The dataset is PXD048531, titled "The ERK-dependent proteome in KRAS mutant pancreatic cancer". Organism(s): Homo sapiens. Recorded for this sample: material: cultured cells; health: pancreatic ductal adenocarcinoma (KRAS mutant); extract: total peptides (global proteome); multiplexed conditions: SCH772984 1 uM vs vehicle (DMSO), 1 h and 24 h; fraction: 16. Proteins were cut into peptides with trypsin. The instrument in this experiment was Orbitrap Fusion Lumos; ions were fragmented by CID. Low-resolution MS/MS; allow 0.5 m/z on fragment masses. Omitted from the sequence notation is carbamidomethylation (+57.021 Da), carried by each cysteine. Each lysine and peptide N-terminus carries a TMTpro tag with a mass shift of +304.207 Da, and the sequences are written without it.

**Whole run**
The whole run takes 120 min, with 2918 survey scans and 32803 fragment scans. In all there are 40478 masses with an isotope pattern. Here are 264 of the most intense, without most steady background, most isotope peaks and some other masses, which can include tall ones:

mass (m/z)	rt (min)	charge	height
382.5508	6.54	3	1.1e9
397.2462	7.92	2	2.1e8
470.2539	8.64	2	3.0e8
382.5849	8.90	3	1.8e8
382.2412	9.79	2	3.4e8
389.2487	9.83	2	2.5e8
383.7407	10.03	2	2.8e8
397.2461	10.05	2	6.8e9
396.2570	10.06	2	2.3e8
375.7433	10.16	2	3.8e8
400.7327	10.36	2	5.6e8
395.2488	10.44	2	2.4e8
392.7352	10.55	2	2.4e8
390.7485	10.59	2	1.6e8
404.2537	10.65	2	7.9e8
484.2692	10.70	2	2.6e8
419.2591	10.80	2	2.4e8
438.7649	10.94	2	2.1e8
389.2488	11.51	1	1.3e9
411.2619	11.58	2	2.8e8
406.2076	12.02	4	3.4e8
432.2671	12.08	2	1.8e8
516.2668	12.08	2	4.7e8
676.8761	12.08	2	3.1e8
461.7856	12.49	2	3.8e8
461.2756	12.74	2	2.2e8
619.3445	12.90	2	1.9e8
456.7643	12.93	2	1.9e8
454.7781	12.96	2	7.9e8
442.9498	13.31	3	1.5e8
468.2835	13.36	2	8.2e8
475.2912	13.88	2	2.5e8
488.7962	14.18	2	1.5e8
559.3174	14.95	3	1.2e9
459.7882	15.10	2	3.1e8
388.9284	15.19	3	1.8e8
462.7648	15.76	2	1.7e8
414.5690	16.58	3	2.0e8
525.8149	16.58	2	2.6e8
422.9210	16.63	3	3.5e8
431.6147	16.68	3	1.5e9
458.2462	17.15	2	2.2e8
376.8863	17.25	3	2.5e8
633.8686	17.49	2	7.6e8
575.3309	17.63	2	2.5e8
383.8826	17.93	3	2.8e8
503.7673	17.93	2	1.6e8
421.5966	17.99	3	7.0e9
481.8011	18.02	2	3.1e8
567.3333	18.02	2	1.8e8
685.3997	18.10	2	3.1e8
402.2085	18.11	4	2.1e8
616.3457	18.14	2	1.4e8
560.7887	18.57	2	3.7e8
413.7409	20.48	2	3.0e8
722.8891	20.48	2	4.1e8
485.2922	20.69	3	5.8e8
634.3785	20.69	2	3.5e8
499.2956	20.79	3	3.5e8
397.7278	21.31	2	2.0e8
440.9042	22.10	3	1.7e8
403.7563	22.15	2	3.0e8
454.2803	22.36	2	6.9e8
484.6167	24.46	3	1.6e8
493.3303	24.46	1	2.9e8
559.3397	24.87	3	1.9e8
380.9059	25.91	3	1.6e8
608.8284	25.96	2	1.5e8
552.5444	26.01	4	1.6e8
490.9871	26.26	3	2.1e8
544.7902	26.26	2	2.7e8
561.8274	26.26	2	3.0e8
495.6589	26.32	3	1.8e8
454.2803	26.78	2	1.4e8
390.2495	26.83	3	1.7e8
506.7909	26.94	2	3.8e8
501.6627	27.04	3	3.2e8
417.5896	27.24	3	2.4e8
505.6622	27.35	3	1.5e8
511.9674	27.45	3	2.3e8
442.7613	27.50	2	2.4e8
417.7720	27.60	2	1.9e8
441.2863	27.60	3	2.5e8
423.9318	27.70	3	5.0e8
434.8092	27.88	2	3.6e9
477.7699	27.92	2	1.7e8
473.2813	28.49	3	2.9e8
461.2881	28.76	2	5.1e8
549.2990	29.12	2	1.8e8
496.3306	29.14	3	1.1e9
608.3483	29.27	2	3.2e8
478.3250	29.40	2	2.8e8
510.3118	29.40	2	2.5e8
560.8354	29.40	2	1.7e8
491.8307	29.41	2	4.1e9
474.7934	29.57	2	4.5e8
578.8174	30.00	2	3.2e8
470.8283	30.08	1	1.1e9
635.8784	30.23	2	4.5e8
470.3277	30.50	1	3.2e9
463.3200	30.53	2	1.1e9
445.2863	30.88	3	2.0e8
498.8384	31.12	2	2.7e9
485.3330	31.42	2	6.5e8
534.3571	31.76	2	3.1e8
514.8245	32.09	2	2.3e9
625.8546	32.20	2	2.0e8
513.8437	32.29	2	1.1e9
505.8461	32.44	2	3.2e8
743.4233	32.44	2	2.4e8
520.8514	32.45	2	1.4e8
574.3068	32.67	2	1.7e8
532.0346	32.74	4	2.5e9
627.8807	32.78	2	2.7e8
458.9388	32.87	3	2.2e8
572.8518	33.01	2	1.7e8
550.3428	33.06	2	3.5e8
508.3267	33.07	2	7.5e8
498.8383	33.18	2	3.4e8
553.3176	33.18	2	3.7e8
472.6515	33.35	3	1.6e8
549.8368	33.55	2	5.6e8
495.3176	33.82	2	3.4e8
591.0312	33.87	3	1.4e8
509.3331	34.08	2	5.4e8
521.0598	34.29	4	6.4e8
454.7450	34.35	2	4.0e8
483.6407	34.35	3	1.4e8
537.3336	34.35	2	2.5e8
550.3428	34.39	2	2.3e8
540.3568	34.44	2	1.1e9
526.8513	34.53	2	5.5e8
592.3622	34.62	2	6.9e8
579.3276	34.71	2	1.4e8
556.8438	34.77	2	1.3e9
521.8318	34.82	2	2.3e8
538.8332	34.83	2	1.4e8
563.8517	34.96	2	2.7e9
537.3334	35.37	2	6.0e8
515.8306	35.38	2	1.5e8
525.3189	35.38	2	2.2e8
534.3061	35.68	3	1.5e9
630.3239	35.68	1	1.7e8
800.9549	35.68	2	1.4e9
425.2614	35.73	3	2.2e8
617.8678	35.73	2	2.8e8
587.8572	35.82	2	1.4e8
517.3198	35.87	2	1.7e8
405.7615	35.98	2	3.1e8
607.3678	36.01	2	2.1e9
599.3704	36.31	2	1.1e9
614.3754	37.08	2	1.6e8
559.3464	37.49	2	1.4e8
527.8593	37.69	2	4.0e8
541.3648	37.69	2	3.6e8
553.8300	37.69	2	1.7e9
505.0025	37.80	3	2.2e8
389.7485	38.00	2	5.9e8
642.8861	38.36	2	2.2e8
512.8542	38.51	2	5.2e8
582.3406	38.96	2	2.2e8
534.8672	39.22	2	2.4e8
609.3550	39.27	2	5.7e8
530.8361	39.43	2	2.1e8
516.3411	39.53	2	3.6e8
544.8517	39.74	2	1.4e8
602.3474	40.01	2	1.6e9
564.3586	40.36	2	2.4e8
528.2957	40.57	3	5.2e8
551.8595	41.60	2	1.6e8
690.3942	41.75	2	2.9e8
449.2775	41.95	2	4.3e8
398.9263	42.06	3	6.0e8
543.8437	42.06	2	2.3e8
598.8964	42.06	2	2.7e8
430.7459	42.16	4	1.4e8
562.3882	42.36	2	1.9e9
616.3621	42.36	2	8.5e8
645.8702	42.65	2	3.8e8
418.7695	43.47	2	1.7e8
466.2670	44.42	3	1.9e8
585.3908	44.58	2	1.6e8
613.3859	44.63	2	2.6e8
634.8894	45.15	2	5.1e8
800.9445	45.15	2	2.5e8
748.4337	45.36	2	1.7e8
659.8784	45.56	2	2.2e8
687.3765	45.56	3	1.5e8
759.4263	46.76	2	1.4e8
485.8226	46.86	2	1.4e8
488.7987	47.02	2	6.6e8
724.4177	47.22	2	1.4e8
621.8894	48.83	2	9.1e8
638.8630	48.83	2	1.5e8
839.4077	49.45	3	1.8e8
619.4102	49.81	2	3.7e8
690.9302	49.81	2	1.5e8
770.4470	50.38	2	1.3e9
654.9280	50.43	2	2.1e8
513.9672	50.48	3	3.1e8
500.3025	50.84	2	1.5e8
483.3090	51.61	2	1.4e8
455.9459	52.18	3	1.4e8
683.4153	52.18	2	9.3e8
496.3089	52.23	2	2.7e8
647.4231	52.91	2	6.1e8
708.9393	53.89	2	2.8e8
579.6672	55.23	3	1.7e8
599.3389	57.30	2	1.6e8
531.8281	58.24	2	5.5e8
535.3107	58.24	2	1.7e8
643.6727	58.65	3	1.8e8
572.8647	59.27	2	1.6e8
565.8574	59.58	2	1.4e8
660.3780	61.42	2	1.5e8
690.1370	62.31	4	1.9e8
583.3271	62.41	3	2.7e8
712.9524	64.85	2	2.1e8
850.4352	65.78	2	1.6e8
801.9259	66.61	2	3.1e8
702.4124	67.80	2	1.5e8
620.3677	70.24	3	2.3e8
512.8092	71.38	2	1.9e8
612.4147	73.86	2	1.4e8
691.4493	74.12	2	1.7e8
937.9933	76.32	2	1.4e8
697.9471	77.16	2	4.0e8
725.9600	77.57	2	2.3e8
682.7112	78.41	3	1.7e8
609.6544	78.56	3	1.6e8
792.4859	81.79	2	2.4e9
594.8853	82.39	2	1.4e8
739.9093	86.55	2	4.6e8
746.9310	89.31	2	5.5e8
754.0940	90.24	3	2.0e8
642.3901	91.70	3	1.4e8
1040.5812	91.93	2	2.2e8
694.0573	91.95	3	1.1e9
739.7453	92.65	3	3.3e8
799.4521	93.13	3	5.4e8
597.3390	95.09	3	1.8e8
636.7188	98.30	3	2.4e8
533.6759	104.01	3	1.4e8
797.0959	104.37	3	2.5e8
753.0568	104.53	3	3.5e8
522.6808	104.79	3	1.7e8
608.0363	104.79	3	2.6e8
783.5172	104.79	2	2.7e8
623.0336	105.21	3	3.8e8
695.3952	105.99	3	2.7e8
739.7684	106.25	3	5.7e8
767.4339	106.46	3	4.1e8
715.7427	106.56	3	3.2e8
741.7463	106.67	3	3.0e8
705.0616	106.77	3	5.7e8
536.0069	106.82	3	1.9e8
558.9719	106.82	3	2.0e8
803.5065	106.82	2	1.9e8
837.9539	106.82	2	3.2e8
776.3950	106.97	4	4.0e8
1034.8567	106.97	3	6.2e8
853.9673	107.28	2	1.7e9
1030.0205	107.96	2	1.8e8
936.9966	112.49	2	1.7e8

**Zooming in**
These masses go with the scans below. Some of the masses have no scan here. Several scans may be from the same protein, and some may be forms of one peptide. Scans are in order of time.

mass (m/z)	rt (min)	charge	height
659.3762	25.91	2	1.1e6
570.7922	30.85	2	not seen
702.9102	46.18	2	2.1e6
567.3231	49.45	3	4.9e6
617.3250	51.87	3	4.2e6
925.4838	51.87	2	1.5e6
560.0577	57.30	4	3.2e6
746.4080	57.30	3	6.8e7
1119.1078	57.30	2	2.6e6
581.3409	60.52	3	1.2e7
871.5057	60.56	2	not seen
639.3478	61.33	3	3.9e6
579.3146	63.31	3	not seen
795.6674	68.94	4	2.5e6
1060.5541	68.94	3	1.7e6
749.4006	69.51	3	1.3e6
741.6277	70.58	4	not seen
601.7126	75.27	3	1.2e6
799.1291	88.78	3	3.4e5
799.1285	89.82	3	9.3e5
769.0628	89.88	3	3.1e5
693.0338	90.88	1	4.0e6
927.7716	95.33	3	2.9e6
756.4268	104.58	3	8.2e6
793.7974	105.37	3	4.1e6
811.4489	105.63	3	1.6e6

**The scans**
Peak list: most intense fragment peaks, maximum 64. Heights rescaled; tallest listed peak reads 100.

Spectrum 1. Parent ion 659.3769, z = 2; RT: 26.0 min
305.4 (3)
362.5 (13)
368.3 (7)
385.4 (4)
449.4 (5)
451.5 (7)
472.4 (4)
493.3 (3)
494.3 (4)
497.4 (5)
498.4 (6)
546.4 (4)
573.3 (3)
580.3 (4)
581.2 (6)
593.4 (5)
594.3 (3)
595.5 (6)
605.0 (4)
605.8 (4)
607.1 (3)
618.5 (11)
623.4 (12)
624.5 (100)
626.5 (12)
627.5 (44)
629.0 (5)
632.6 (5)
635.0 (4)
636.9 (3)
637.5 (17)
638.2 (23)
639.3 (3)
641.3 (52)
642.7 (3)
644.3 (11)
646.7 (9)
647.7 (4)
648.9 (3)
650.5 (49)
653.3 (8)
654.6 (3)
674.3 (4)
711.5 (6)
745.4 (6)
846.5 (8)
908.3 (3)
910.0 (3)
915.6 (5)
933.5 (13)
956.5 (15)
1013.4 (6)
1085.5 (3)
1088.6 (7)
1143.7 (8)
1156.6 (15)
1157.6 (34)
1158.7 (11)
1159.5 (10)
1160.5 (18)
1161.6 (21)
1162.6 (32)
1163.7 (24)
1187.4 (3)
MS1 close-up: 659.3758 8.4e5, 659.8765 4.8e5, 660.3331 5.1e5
Peak labels:
368.3,y3-NH3
472.4,y4
546.4,b3
573.3,y5
644.3,y6
650.5,precursor-H2O 2+
674.3,b4
745.4,b5
846.5,b6
915.6,b7-H2O
933.5,b7
956.5,y9
1013.4,b8-NH3
1143.7,b9
Top hit: GPSQATSPIR
Match confidence: secure, 99%

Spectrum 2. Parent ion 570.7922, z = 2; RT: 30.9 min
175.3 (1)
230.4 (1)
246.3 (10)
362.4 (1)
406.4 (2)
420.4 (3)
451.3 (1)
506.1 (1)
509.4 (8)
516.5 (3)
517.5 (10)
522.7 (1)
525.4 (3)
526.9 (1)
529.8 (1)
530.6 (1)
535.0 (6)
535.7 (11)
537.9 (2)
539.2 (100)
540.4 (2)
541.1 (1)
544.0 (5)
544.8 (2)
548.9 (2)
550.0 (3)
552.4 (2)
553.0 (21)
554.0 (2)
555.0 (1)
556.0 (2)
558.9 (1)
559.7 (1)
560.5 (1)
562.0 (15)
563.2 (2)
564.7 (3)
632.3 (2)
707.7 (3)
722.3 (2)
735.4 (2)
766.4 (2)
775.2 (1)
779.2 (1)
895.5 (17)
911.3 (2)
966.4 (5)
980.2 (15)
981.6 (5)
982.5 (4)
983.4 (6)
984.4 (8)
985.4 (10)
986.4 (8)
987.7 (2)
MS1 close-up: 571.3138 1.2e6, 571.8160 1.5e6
Peak labels:
246.3,y2
509.4,b2
517.5,y4-H2O
562.0,precursor-H2O 2+
895.5,b5
966.4,b6
Top hit: GFPCEAR
Match confidence: secure, 98%

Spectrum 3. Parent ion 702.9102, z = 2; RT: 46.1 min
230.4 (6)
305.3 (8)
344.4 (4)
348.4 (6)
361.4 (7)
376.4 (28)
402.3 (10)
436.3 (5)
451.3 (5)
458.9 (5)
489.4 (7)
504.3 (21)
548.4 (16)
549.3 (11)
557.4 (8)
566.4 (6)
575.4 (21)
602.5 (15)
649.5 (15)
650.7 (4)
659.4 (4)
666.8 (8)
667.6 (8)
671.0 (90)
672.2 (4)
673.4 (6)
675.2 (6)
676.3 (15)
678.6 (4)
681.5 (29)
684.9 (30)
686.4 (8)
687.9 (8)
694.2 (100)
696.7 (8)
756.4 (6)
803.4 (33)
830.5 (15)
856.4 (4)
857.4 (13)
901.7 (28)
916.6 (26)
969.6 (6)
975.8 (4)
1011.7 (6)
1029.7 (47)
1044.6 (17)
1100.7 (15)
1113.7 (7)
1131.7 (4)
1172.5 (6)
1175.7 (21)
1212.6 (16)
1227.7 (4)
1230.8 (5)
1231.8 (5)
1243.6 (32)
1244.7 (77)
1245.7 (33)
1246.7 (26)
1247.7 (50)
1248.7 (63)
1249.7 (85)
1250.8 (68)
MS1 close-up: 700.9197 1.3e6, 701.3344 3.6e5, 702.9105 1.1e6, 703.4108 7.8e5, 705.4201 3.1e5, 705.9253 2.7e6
Peak labels:
344.4,y3-NH3
348.4,a1
361.4,y3
376.4,b1
451.3,y8 2+
489.4,y4
504.3,b2
557.4,b3-H2O
575.4,b3
602.5,y5
676.3,a4
686.4,b4-H2O
694.2,precursor-H2O 2+
803.4,b5
830.5,y7
901.7,y8
916.6,b6
1011.7,y9-H2O
1029.7,y9
1044.6,b7
1113.7,b8-H2O
1131.7,b8
1212.6,b9-H2O
1230.8,b9
Top hit: AQAEVLQSVR
Match confidence: secure, 99%

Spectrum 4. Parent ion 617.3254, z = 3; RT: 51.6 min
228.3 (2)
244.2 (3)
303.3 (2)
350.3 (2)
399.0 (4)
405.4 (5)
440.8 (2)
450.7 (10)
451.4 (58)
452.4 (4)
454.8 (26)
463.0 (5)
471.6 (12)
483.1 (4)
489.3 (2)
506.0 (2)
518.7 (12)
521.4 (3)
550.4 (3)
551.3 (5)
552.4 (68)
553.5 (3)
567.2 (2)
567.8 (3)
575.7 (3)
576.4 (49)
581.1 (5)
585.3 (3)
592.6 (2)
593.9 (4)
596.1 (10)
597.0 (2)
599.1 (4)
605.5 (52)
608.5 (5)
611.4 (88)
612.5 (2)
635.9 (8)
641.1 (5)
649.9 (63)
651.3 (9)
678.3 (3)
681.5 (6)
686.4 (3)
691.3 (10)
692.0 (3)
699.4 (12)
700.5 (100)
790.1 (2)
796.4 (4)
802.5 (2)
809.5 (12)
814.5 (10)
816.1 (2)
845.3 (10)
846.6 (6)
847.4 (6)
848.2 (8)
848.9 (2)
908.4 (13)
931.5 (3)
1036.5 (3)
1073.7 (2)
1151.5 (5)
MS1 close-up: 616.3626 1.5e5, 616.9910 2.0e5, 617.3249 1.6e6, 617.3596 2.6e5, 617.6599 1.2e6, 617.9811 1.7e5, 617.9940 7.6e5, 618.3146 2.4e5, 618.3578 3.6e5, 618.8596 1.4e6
Peak labels:
451.4,y1
452.4,y1 isotope
454.8,b5 2+
471.6,y5 2+
518.7,b6 2+
521.4,y6 2+
552.4,y2 or b2
576.4,b7 2+
611.4,precursor-H2O 3+
649.9,y8 2+ or b8 2+
691.3,b9-H2O 2+
699.4,y3
700.5,b9 2+
796.4,y4-H2O
809.5,b4
814.5,y4
908.4,b5
1036.5,b6
1151.5,b7
Top hit: CSEQVQDFTK
Match confidence: secure, 99%

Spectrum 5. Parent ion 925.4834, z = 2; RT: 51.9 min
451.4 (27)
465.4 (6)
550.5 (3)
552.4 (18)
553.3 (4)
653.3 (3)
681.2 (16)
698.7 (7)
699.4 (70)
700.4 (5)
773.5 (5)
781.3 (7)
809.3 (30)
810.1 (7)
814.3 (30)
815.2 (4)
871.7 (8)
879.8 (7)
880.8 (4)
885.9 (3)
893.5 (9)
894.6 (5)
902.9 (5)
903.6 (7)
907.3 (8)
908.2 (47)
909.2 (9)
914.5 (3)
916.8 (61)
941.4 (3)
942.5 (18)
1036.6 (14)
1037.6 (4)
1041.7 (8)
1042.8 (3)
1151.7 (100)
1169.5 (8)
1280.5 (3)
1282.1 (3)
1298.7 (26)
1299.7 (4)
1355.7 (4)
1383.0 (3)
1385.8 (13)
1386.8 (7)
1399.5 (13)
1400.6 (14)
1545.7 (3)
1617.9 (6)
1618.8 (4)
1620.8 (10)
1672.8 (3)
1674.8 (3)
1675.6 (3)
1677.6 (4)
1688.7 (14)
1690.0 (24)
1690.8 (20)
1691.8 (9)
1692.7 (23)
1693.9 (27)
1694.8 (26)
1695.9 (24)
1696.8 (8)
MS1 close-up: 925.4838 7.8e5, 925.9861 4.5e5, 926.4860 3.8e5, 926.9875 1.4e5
Same neutral mass as scan 4, in a different charge state and at about the same time. Recurring here: that scan's b4, b5, b6, b7, y1, y3 and y4.
Peak labels:
451.4,y1
465.4,b1
552.4,y2 or b2
653.3,a3
681.2,b3
699.4,y3
700.4,y3 isotope
781.3,a4
809.3,b4
814.3,y4
815.2,y4 isotope
908.2,b5
909.2,b5 isotope
916.8,precursor-H2O 2+
942.5,y5
1036.6,b6
1037.6,b6 isotope
1041.7,y6
1042.8,y6 isotope
1151.7,b7
1169.5,y7
1298.7,y8 or b8
1385.8,y9
1386.8,y9 isotope
1399.5,b9
1400.6,b9 isotope
Top hit: CSEQVQDFTK
Match confidence: secure, 99%

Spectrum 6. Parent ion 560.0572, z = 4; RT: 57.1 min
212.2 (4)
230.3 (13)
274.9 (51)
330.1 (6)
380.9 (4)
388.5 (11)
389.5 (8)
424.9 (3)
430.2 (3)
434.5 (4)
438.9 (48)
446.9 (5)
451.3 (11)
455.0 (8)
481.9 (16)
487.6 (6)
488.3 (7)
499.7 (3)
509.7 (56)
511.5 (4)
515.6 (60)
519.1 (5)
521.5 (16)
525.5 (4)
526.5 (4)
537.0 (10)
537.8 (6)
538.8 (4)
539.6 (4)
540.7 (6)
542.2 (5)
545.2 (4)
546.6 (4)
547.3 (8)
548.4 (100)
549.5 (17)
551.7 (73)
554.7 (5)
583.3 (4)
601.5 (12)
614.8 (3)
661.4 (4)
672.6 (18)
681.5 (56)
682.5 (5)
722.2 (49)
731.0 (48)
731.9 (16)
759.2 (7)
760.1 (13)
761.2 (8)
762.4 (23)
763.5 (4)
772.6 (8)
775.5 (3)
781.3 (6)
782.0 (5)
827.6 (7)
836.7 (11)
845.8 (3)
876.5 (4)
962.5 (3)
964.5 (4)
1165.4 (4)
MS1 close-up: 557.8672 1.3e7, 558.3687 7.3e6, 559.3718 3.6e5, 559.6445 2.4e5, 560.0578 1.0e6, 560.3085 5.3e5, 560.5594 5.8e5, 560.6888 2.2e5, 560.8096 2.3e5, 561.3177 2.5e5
Peak labels:
274.9,y2 2+
388.5,b4 2+
438.9,y5 2+ or b5 2+
451.3,y1
537.0,y7 2+
547.3,b2
548.4,y2
549.5,y2 isotope
583.3,b7 2+
601.5,y8 2+
661.4,b3
672.6,b9-H2O 2+ or y9-H2O 2+
681.5,y9 2+ or b9 2+
722.2,b10-H2O 2+
731.0,b10 2+
775.5,b4
836.7,b12-H2O 2+
Top hit: ELNNTCEPVVTQPK
Match confidence: secure, 99%

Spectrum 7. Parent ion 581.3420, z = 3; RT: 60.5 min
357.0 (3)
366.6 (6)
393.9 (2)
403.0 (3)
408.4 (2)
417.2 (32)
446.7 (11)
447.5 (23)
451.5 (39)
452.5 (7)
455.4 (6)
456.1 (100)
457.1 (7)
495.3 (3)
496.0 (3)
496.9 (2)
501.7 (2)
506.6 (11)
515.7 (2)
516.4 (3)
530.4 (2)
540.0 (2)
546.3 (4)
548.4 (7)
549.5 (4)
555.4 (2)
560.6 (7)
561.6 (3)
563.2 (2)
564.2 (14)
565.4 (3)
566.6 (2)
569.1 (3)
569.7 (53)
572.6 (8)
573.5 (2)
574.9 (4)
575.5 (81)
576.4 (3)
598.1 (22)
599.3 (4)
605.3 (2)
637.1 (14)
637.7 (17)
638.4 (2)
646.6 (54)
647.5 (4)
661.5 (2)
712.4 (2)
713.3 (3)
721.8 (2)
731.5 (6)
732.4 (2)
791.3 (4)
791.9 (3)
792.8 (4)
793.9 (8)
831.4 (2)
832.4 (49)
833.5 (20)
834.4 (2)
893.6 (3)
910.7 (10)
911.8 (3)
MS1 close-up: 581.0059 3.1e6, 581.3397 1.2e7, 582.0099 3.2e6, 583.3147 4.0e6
Peak labels:
417.2,b5 2+
446.7,y5-H2O 2+
451.5,y1
452.5,y1 isotope
456.1,y5 2+
506.6,y6 2+
546.3,b2
564.2,b8-H2O 2+ or b8-NH3 2+
575.5,precursor-H2O 3+
646.6,b9 2+
712.4,y3
731.5,b4
732.4,b4 isotope
832.4,b5
833.5,b5 isotope
910.7,y5
911.8,y5 isotope
Top hit: LQNATPTNFK
Match confidence: secure, 98%

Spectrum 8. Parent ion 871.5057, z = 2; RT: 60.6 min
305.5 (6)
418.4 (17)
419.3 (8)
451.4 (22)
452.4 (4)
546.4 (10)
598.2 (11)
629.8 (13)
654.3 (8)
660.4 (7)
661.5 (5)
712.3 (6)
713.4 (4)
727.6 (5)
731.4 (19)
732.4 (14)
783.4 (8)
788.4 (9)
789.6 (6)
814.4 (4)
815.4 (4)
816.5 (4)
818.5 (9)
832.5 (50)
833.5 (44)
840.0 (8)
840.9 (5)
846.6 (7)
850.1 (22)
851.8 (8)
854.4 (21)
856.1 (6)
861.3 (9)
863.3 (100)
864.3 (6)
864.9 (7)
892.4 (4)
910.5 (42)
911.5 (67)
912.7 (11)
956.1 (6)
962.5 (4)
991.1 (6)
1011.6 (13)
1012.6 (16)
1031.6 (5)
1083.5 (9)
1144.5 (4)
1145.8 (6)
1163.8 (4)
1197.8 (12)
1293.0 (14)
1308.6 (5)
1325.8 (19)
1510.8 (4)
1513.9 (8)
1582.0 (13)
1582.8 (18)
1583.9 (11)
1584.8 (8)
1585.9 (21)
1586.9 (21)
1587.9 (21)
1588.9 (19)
The same neutral mass as scan 7, at another charge and at about the same time. The peaks in common include that scan's b2, b4, b5, y1, y3 and y5.
Peak labels:
418.4,b1
451.4,y1
452.4,y1 isotope
546.4,b2
598.2,y2
660.4,b3
712.3,y3
731.4,b4
814.4,b5-H2O
815.4,b5-NH3
832.5,b5
863.3,precursor-NH3 2+
910.5,y5
911.5,b6-H2O
912.7,b6-H2O isotope
1011.6,y6
1012.6,b7-H2O
1144.5,b8
Top hit: LQNATPTNFK
Match confidence: secure, 99%

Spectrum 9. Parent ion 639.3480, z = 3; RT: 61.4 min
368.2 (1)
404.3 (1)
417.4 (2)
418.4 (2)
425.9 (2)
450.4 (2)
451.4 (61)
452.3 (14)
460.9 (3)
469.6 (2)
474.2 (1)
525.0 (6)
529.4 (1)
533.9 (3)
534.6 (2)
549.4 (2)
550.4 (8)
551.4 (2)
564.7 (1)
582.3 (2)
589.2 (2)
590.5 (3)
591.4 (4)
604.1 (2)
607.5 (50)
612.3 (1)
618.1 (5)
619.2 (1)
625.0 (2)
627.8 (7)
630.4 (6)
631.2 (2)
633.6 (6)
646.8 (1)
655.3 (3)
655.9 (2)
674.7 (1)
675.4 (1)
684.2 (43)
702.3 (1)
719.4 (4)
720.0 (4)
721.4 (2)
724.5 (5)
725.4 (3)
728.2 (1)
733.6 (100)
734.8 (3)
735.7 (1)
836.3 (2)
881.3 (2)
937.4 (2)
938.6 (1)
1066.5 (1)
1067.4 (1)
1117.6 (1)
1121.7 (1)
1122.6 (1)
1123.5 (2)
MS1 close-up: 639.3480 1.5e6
Peak labels:
418.4,b1
451.4,y1
452.3,y1 isotope
525.0,b7-H2O 2+
533.9,b7 2+
550.4,y2
551.4,y2 isotope
591.4,b8 2+
607.5,y3
684.2,b10 2+
721.4,b4
724.5,b11-H2O 2+
733.6,b11 2+
Top hit: ITAMDTEDQGVK
Match confidence: secure, 99%

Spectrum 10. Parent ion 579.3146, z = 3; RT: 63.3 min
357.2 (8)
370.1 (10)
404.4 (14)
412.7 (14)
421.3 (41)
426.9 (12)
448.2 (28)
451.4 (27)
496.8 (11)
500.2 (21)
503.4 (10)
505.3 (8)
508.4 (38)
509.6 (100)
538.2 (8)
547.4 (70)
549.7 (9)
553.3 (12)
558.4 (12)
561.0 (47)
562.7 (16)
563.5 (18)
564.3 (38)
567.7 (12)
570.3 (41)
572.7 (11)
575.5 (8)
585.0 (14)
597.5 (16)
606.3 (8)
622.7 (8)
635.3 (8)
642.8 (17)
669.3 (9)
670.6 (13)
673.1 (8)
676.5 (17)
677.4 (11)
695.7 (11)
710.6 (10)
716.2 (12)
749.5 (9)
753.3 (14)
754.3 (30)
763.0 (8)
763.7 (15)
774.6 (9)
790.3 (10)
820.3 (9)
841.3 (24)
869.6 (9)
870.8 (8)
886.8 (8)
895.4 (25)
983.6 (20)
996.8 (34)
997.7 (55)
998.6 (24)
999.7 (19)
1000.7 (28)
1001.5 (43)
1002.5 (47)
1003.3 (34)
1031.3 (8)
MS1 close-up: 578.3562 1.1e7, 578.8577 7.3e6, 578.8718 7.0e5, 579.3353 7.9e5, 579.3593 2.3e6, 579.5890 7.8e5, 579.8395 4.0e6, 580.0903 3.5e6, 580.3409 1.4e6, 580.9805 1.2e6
Peak labels:
421.3,y8 2+
496.8,b6 2+
553.3,a2
642.8,y12 2+
841.3,y8
895.4,b5
Top hit: FEENAPAQSIGIR
Match confidence: probable, 90%

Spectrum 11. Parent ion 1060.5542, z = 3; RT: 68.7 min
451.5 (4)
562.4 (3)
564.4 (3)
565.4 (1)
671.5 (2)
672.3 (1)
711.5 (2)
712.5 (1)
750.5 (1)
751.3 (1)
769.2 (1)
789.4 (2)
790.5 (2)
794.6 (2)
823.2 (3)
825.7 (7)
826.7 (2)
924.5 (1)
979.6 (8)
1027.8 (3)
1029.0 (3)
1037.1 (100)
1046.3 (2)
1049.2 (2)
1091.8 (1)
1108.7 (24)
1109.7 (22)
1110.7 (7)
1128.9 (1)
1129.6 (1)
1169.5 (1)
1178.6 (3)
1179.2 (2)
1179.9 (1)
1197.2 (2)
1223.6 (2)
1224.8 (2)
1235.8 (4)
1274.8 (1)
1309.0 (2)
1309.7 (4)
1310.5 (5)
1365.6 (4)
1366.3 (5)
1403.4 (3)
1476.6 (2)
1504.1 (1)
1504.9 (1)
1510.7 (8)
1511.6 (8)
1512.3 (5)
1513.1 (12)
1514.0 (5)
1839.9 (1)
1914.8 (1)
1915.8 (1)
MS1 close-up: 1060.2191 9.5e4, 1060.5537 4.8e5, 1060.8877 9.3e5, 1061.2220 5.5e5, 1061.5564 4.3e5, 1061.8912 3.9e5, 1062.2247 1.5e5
Peak labels:
451.5,y1
562.4,b3
564.4,y2
565.4,y2 isotope
671.5,b11 2+
789.4,b5
790.5,b5 isotope
825.7,y4
826.7,y4 isotope
1108.7,y7
1309.7,y23 2+
Top hit: AGEARPGPTAESASGPSEDPSVNFLK
Match confidence: probable, 90%

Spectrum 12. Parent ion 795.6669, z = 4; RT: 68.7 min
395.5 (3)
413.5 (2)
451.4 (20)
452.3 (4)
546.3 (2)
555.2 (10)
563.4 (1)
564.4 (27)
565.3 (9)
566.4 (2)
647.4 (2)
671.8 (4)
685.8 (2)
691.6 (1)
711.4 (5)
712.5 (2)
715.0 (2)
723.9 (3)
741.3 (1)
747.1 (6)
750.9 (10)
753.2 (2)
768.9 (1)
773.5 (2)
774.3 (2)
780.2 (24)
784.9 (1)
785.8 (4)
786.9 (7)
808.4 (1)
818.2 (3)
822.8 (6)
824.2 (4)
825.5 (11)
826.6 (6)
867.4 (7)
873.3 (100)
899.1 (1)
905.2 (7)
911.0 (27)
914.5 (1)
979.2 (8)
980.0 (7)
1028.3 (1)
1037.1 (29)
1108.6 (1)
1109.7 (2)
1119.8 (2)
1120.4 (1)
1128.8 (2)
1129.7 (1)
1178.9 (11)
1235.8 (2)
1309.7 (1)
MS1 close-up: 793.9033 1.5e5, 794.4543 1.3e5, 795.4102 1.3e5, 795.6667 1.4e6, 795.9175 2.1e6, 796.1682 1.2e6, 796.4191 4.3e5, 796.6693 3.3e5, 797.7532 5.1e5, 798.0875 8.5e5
The same neutral mass as scan 11, in a different charge state and at about the same time. The peaks in common include that scan's y1, y2 and y4.
Peak labels:
395.5,b5 2+
451.4,y1
452.3,y1 isotope
555.2,y7 2+
564.4,y2
565.3,y2 isotope
711.4,y3
712.5,y3 isotope
750.9,b13 2+
825.5,y4
826.6,y4 isotope
873.3,y23 3+
911.0,y15-H2O 2+ or y24-NH3 3+
979.2,b18 2+
Top hit: AGEARPGPTAESASGPSEDPSVNFLK
Match confidence: secure, 99%

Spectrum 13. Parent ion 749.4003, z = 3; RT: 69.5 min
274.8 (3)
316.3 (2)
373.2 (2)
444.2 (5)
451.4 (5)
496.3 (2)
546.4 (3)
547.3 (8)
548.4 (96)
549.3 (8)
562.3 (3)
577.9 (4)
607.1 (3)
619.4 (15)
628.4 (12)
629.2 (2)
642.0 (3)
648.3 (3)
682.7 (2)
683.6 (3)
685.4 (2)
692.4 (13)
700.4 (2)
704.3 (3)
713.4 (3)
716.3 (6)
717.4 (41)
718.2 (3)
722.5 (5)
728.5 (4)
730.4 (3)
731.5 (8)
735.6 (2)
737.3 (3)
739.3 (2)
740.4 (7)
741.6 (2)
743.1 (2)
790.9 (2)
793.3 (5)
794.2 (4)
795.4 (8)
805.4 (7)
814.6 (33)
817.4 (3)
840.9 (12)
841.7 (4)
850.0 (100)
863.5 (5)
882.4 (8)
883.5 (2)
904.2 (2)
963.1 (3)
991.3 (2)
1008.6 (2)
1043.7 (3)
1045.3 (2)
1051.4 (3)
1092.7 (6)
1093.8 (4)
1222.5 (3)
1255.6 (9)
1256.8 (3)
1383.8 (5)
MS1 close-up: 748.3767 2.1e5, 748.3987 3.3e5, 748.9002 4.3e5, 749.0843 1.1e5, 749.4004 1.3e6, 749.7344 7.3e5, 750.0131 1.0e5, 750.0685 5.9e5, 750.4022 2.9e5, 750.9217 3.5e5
Peak labels:
451.4,y1
548.4,y2
549.3,y2 isotope
577.9,y7 2+
619.4,y3
628.4,b8 2+
648.3,b3
692.4,b9 2+
717.4,y10-H2O 2+
730.4,y4-H2O
731.5,y4-NH3
795.4,b4
814.6,b11 2+
840.9,b12-H2O 2+
850.0,b12 2+
863.5,y5
882.4,b5
883.5,b5 isotope
1092.7,b7
1093.8,b7 isotope
1255.6,b8
1256.8,b8 isotope
1383.8,b9
Top hit: TEIM[+15.9949]SPLYQDEAPK
Match confidence: secure, 99%

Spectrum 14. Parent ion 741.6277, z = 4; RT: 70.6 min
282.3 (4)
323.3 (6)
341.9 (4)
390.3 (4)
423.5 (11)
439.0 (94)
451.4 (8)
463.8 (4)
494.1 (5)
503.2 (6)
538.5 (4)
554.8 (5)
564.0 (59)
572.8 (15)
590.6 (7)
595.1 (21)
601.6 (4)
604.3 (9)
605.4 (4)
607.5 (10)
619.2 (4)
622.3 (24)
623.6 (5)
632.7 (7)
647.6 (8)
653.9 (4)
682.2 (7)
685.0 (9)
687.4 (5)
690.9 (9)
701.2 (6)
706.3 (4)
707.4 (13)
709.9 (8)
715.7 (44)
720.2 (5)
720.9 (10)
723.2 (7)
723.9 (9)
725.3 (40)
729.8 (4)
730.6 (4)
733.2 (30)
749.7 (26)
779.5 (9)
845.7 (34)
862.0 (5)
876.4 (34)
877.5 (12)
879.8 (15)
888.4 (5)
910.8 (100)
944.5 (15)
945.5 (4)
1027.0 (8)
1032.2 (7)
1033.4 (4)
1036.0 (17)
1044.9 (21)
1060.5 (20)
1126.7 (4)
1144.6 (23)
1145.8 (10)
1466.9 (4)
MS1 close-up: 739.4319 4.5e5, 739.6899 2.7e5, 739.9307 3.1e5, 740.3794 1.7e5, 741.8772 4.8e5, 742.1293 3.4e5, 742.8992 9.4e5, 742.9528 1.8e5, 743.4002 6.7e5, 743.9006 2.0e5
Peak labels:
341.9,y6 2+
390.3,y7 2+
423.5,b6 2+
439.0,y8 2+
572.8,b9 2+
595.1,y11 2+
647.6,b4
682.2,y6
701.2,y13 2+
749.7,y14 2+
779.5,y7
845.7,b6
862.0,y16 2+
876.4,y8
877.5,y8 isotope
888.4,b15 2+
910.8,y17 2+
1036.0,b18-H2O 2+ or b18-NH3 2+
1044.9,b18 2+
1126.7,b9-H2O
1144.6,b9
1145.8,b9 isotope
1466.9,b12
Top hit: ATLGPTPTTPPQPPDPSQPPPGPM[+15.9949]QH
Match confidence: probable, 90%

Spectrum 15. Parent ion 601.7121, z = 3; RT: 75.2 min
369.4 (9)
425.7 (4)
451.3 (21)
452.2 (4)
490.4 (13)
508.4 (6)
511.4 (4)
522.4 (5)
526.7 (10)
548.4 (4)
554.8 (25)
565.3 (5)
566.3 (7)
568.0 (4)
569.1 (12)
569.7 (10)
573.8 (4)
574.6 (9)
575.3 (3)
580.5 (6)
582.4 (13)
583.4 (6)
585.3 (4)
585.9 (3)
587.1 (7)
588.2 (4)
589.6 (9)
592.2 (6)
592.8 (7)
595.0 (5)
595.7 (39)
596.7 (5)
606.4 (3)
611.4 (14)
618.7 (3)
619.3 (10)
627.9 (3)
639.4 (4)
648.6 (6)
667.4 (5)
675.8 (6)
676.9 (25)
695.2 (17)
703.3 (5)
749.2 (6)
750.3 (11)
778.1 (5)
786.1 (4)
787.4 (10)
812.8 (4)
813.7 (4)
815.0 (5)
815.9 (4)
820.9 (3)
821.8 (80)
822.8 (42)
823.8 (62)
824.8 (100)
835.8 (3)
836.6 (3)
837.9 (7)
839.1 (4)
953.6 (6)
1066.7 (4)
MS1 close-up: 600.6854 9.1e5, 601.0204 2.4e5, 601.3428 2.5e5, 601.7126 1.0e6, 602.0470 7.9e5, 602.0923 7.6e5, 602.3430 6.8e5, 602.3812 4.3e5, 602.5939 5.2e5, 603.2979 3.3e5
Peak labels:
369.4,b1 2+
451.3,y1
452.2,y1 isotope
490.4,b3 2+
554.8,b4 2+
582.4,y2
583.4,y2 isotope
595.7,precursor-H2O 3+
611.4,b5 2+
676.9,b6 2+
824.8,y4
953.6,y5
1066.7,y6
Top hit: KLEELMK
Match confidence: probable, 85%
Close rivals: KIEELMK, outside chance, 10%
The I/L forms fit the peaks equally well.

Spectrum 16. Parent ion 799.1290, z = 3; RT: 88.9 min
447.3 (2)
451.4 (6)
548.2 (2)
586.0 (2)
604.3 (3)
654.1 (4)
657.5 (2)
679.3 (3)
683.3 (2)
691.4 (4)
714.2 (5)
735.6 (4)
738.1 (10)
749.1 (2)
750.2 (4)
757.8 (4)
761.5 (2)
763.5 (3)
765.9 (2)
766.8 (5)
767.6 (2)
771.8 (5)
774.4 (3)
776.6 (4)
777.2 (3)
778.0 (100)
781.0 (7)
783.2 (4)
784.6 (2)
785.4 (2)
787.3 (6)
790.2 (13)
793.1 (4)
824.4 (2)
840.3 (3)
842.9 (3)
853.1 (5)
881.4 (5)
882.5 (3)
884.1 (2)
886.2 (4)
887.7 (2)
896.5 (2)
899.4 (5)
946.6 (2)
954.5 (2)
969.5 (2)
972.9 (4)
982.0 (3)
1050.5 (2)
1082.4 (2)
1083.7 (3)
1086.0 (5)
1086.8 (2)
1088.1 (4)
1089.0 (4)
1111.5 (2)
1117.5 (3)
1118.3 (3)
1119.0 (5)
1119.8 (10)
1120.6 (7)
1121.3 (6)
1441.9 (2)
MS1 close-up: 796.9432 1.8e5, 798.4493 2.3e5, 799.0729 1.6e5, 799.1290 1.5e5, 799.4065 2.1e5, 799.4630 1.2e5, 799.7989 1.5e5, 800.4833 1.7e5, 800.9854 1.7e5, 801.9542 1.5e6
Peak labels:
451.4,y1
657.5,b6 2+
714.2,b7 2+
881.4,b5
882.5,b5 isotope
946.6,y10 2+
Top hit: QAYVDKLEELM[+15.9949]K
Match confidence: probable, 90%

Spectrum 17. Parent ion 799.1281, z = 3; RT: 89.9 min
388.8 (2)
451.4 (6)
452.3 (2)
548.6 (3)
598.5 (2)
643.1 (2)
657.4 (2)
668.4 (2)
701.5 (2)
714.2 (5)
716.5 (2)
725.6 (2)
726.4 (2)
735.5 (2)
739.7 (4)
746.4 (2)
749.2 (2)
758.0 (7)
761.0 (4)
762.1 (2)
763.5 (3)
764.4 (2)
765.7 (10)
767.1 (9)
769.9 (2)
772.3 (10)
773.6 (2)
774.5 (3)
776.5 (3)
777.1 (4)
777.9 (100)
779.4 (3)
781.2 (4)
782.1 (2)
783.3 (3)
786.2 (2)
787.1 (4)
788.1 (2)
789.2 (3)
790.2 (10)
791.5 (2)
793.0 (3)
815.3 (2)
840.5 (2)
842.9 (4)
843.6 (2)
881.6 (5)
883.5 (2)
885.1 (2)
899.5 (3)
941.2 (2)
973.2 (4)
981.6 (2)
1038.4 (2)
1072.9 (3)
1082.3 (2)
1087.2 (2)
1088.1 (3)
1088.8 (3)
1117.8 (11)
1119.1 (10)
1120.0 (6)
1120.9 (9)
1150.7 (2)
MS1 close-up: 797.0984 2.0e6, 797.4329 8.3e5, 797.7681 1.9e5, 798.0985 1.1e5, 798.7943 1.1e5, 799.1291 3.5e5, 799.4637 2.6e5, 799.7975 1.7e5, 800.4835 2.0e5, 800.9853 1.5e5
Same precursor as scan 16. Recurring here: scan 16's b5, b7 2+ and y1.
Peak labels:
451.4,y1
452.3,y1 isotope
714.2,b7 2+
758.0,y7 2+
842.9,b9 2+
881.6,b5
899.5,b10 2+
Top hit: QAYVDKLEELM[+15.9949]K
Match confidence: probable, 90%

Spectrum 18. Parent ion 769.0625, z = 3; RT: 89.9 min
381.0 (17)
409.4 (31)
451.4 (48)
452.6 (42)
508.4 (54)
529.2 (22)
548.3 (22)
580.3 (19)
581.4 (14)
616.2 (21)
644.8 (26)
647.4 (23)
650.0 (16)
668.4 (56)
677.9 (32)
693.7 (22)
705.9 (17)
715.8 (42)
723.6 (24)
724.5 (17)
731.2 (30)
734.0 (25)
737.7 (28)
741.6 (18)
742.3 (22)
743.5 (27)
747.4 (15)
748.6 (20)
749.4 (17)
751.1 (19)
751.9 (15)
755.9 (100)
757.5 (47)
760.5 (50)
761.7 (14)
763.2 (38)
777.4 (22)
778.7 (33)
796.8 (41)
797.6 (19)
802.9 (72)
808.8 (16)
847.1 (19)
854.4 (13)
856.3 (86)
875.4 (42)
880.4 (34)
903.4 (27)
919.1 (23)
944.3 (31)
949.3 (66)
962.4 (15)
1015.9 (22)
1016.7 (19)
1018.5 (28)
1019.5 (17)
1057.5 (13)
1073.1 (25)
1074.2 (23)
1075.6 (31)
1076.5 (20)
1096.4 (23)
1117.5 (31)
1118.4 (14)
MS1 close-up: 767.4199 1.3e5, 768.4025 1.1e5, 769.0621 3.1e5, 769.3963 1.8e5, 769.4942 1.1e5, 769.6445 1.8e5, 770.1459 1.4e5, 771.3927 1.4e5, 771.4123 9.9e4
Peak labels:
409.4,y3
647.4,b3
715.8,y12 2+
743.5,b4-NH3
760.5,b4
763.2,precursor-H2O 3+
875.4,b5
903.4,y7
949.3,b14 2+
962.4,b6
1018.5,y8
1019.5,y8 isotope
1075.6,b7
1076.5,b7 isotope
1117.5,y9
1118.4,y9 isotope
Top hit: DINLDSIIVDHQNDSFR
Match confidence: secure, 99%

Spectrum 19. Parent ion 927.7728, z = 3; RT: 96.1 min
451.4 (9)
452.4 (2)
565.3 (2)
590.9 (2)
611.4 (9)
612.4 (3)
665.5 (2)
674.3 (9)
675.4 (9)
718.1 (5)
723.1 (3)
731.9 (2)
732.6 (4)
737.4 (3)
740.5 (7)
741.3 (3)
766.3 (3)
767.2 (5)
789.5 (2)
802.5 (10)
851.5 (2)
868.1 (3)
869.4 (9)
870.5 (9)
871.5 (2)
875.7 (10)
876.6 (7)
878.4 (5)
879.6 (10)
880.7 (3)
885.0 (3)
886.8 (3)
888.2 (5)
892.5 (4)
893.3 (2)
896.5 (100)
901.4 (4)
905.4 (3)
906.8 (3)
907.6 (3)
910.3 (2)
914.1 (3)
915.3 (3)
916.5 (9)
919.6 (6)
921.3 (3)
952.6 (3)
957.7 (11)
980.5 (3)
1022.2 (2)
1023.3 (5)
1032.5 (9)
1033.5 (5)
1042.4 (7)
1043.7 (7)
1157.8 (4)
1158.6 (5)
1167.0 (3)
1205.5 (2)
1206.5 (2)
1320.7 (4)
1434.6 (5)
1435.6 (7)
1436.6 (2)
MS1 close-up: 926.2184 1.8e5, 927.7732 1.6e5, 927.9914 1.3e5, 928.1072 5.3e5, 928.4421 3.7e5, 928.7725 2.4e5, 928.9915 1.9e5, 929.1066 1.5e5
Peak labels:
451.4,y1
452.4,y1 isotope
611.4,y2
612.4,y2 isotope
674.3,y8 2+
731.9,y9 2+
740.5,y3
741.3,y3 isotope
869.4,y4
870.5,y11 2+
875.7,b12 2+
879.6,b5
880.7,b5 isotope
1032.5,y5
1033.5,y5 isotope
1042.4,b6
1205.5,b7
1434.6,b9
Top hit: ECLTAYYNDPAFYEECK
Match confidence: secure, 99%

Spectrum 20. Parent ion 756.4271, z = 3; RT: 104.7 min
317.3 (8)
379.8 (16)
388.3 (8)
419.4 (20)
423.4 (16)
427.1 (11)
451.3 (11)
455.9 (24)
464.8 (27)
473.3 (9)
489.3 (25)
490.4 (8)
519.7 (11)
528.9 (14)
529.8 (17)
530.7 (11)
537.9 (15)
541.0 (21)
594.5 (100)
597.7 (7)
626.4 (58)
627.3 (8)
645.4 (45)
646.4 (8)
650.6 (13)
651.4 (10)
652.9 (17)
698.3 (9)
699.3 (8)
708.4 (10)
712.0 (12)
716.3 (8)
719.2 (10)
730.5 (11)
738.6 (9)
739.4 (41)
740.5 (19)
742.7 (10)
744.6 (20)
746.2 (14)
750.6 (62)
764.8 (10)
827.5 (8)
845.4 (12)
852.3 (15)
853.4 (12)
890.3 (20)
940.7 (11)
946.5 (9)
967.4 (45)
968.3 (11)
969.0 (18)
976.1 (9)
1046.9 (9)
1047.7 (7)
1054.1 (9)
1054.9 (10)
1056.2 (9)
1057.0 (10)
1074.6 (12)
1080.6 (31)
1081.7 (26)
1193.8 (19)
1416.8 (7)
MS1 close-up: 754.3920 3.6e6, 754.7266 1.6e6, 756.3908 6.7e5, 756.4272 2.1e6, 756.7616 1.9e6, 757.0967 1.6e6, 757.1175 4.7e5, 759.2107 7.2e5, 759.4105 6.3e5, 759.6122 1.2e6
Peak labels:
317.3,y3
388.3,y4
419.4,b1
489.3,y5
490.4,y5 isotope
541.0,y10 2+
594.5,b8 2+
597.7,y11 2+
626.4,y6
645.4,b3
646.4,b3 isotope
708.4,b10 2+
712.0,y13 2+
730.5,a4
739.4,y7
750.6,precursor-H2O 3+
764.8,b11 2+
827.5,b5-H2O
845.4,b5
852.3,y8
890.3,b13 2+
940.7,b14 2+
946.5,b6
967.4,y9
968.3,y9 isotope
976.1,b15 2+
1046.9,b17 2+
1074.6,b7
1080.6,y10
1081.7,y10 isotope
1193.8,y11
Top hit: NPELSTQLIDIIHTAAAR
Match confidence: secure, 99%

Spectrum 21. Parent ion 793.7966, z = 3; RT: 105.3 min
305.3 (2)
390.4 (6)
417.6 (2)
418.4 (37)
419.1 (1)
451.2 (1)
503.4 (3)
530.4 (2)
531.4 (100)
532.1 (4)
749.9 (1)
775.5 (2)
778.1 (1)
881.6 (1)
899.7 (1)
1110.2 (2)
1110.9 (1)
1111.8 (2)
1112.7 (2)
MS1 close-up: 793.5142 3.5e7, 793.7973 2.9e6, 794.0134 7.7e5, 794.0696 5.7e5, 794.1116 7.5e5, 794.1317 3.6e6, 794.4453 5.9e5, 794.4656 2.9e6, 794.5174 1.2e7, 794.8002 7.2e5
Peak labels: no ion series assigned
Top hit: QAYVDKLEELMK
Match confidence: probable, 90%

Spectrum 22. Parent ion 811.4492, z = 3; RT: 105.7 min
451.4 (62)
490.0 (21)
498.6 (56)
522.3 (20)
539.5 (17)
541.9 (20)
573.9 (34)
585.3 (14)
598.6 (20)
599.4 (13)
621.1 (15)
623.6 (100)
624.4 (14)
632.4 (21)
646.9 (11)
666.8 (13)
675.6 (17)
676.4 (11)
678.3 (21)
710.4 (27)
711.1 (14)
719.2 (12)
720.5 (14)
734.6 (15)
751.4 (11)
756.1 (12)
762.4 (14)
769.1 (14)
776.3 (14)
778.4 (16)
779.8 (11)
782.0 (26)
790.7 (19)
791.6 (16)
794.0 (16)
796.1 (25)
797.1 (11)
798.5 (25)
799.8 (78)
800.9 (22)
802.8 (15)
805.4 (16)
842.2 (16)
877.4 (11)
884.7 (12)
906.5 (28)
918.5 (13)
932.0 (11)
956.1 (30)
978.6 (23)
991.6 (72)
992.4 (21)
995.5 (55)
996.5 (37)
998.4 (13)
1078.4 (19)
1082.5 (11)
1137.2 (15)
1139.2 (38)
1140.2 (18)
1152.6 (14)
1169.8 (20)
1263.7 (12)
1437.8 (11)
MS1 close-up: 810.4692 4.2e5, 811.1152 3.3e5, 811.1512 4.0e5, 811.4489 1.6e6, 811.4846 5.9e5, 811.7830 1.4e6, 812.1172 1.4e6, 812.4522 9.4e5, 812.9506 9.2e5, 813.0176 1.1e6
Peak labels:
451.4,y1
498.6,y6 2+
541.9,y7 2+
573.9,b8-H2O 2+
585.3,y8 2+
598.6,y2
623.6,b9-H2O 2+
632.4,b9 2+
678.3,y10 2+
978.6,b6
991.6,b16 2+
995.5,y6
996.5,y6 isotope
1082.5,y7
1169.8,y8
1263.7,b9
1437.8,b11
Top hit: LQIGDFVSVSSPEGNFK
Match confidence: secure, 99%

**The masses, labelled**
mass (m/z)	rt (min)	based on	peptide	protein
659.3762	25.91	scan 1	GPSQATSPIR	MICAL3
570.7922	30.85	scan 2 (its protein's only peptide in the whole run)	GFPCEAR	HTT (rests on one peptide)
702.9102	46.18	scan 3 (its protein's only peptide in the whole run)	AQAEVLQSVR	FCHSD1 (rests on one peptide)
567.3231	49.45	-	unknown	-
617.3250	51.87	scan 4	CSEQVQDFTK	CMC1
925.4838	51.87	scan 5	CSEQVQDFTK	CMC1
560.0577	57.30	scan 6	ELNNTCEPVVTQPK	HSPH1
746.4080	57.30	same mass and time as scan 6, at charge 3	ELNNTCEPVVTQPK	HSPH1
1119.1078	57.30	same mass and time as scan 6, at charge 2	ELNNTCEPVVTQPK	HSPH1
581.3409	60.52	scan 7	LQNATPTNFK	TEX10
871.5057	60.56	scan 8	LQNATPTNFK	TEX10
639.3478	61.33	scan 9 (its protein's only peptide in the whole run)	ITAMDTEDQGVK	RANBP3 (rests on one peptide)
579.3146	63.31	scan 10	FEENAPAQSIGIR	MICAL3
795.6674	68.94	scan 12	AGEARPGPTAESASGPSEDPSVNFLK	SQSTM1
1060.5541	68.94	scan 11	AGEARPGPTAESASGPSEDPSVNFLK	SQSTM1
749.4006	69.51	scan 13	TEIM[+15.9949]SPLYQDEAPK	FTSJ3
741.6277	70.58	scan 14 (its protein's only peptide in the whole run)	ATLGPTPTTPPQPPDPSQPPPGPM[+15.9949]QH	PPP1R11 (rests on one peptide)
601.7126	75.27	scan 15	KLEELMK	HSPH1 (or a close relative)
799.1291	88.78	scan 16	QAYVDKLEELM[+15.9949]K	HSPH1
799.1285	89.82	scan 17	QAYVDKLEELM[+15.9949]K	HSPH1
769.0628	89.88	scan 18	DINLDSIIVDHQNDSFR	CYB5R4
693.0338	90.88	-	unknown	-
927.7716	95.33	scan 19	ECLTAYYNDPAFYEECK	CMC1
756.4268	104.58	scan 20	NPELSTQLIDIIHTAAAR	TEX10
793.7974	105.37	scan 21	QAYVDKLEELMK	HSPH1
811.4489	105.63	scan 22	LQIGDFVSVSSPEGNFK	CYB5R4

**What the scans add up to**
- Scans 1 and 10: 2 peptides of [F-actin]-monooxygenase MICAL3 (MICAL3, Q7RTP6). These scans cover residues 733-745 and 1150-1159 of its 2002 residues.
- Scans 4, 5 and 19: 2 peptides of COX assembly mitochondrial protein homolog (CMC1, Q7Z7K0). These scans cover residues 31-40 and 62-78 of its 106 residues.
- Scans 6, 15, 16, 17 and 21: 3 peptides of Heat shock protein 105 kDa (HSPH1, Q92598). These scans cover residues 686-697 and 791-804 of its 858 residues. 1 of the peptides could also come from a close relative.
- Scans 7, 8 and 20: 2 peptides of Testis-expressed protein 10 (TEX10, Q9NXF1). These scans cover residues 25-34 and 566-583 of its 929 residues.
- Scans 18 and 22: 2 peptides of Cytochrome b5 reductase 4 (CYB5R4, Q7L1T6). These scans cover residues 189-205 and 367-383 of its 521 residues.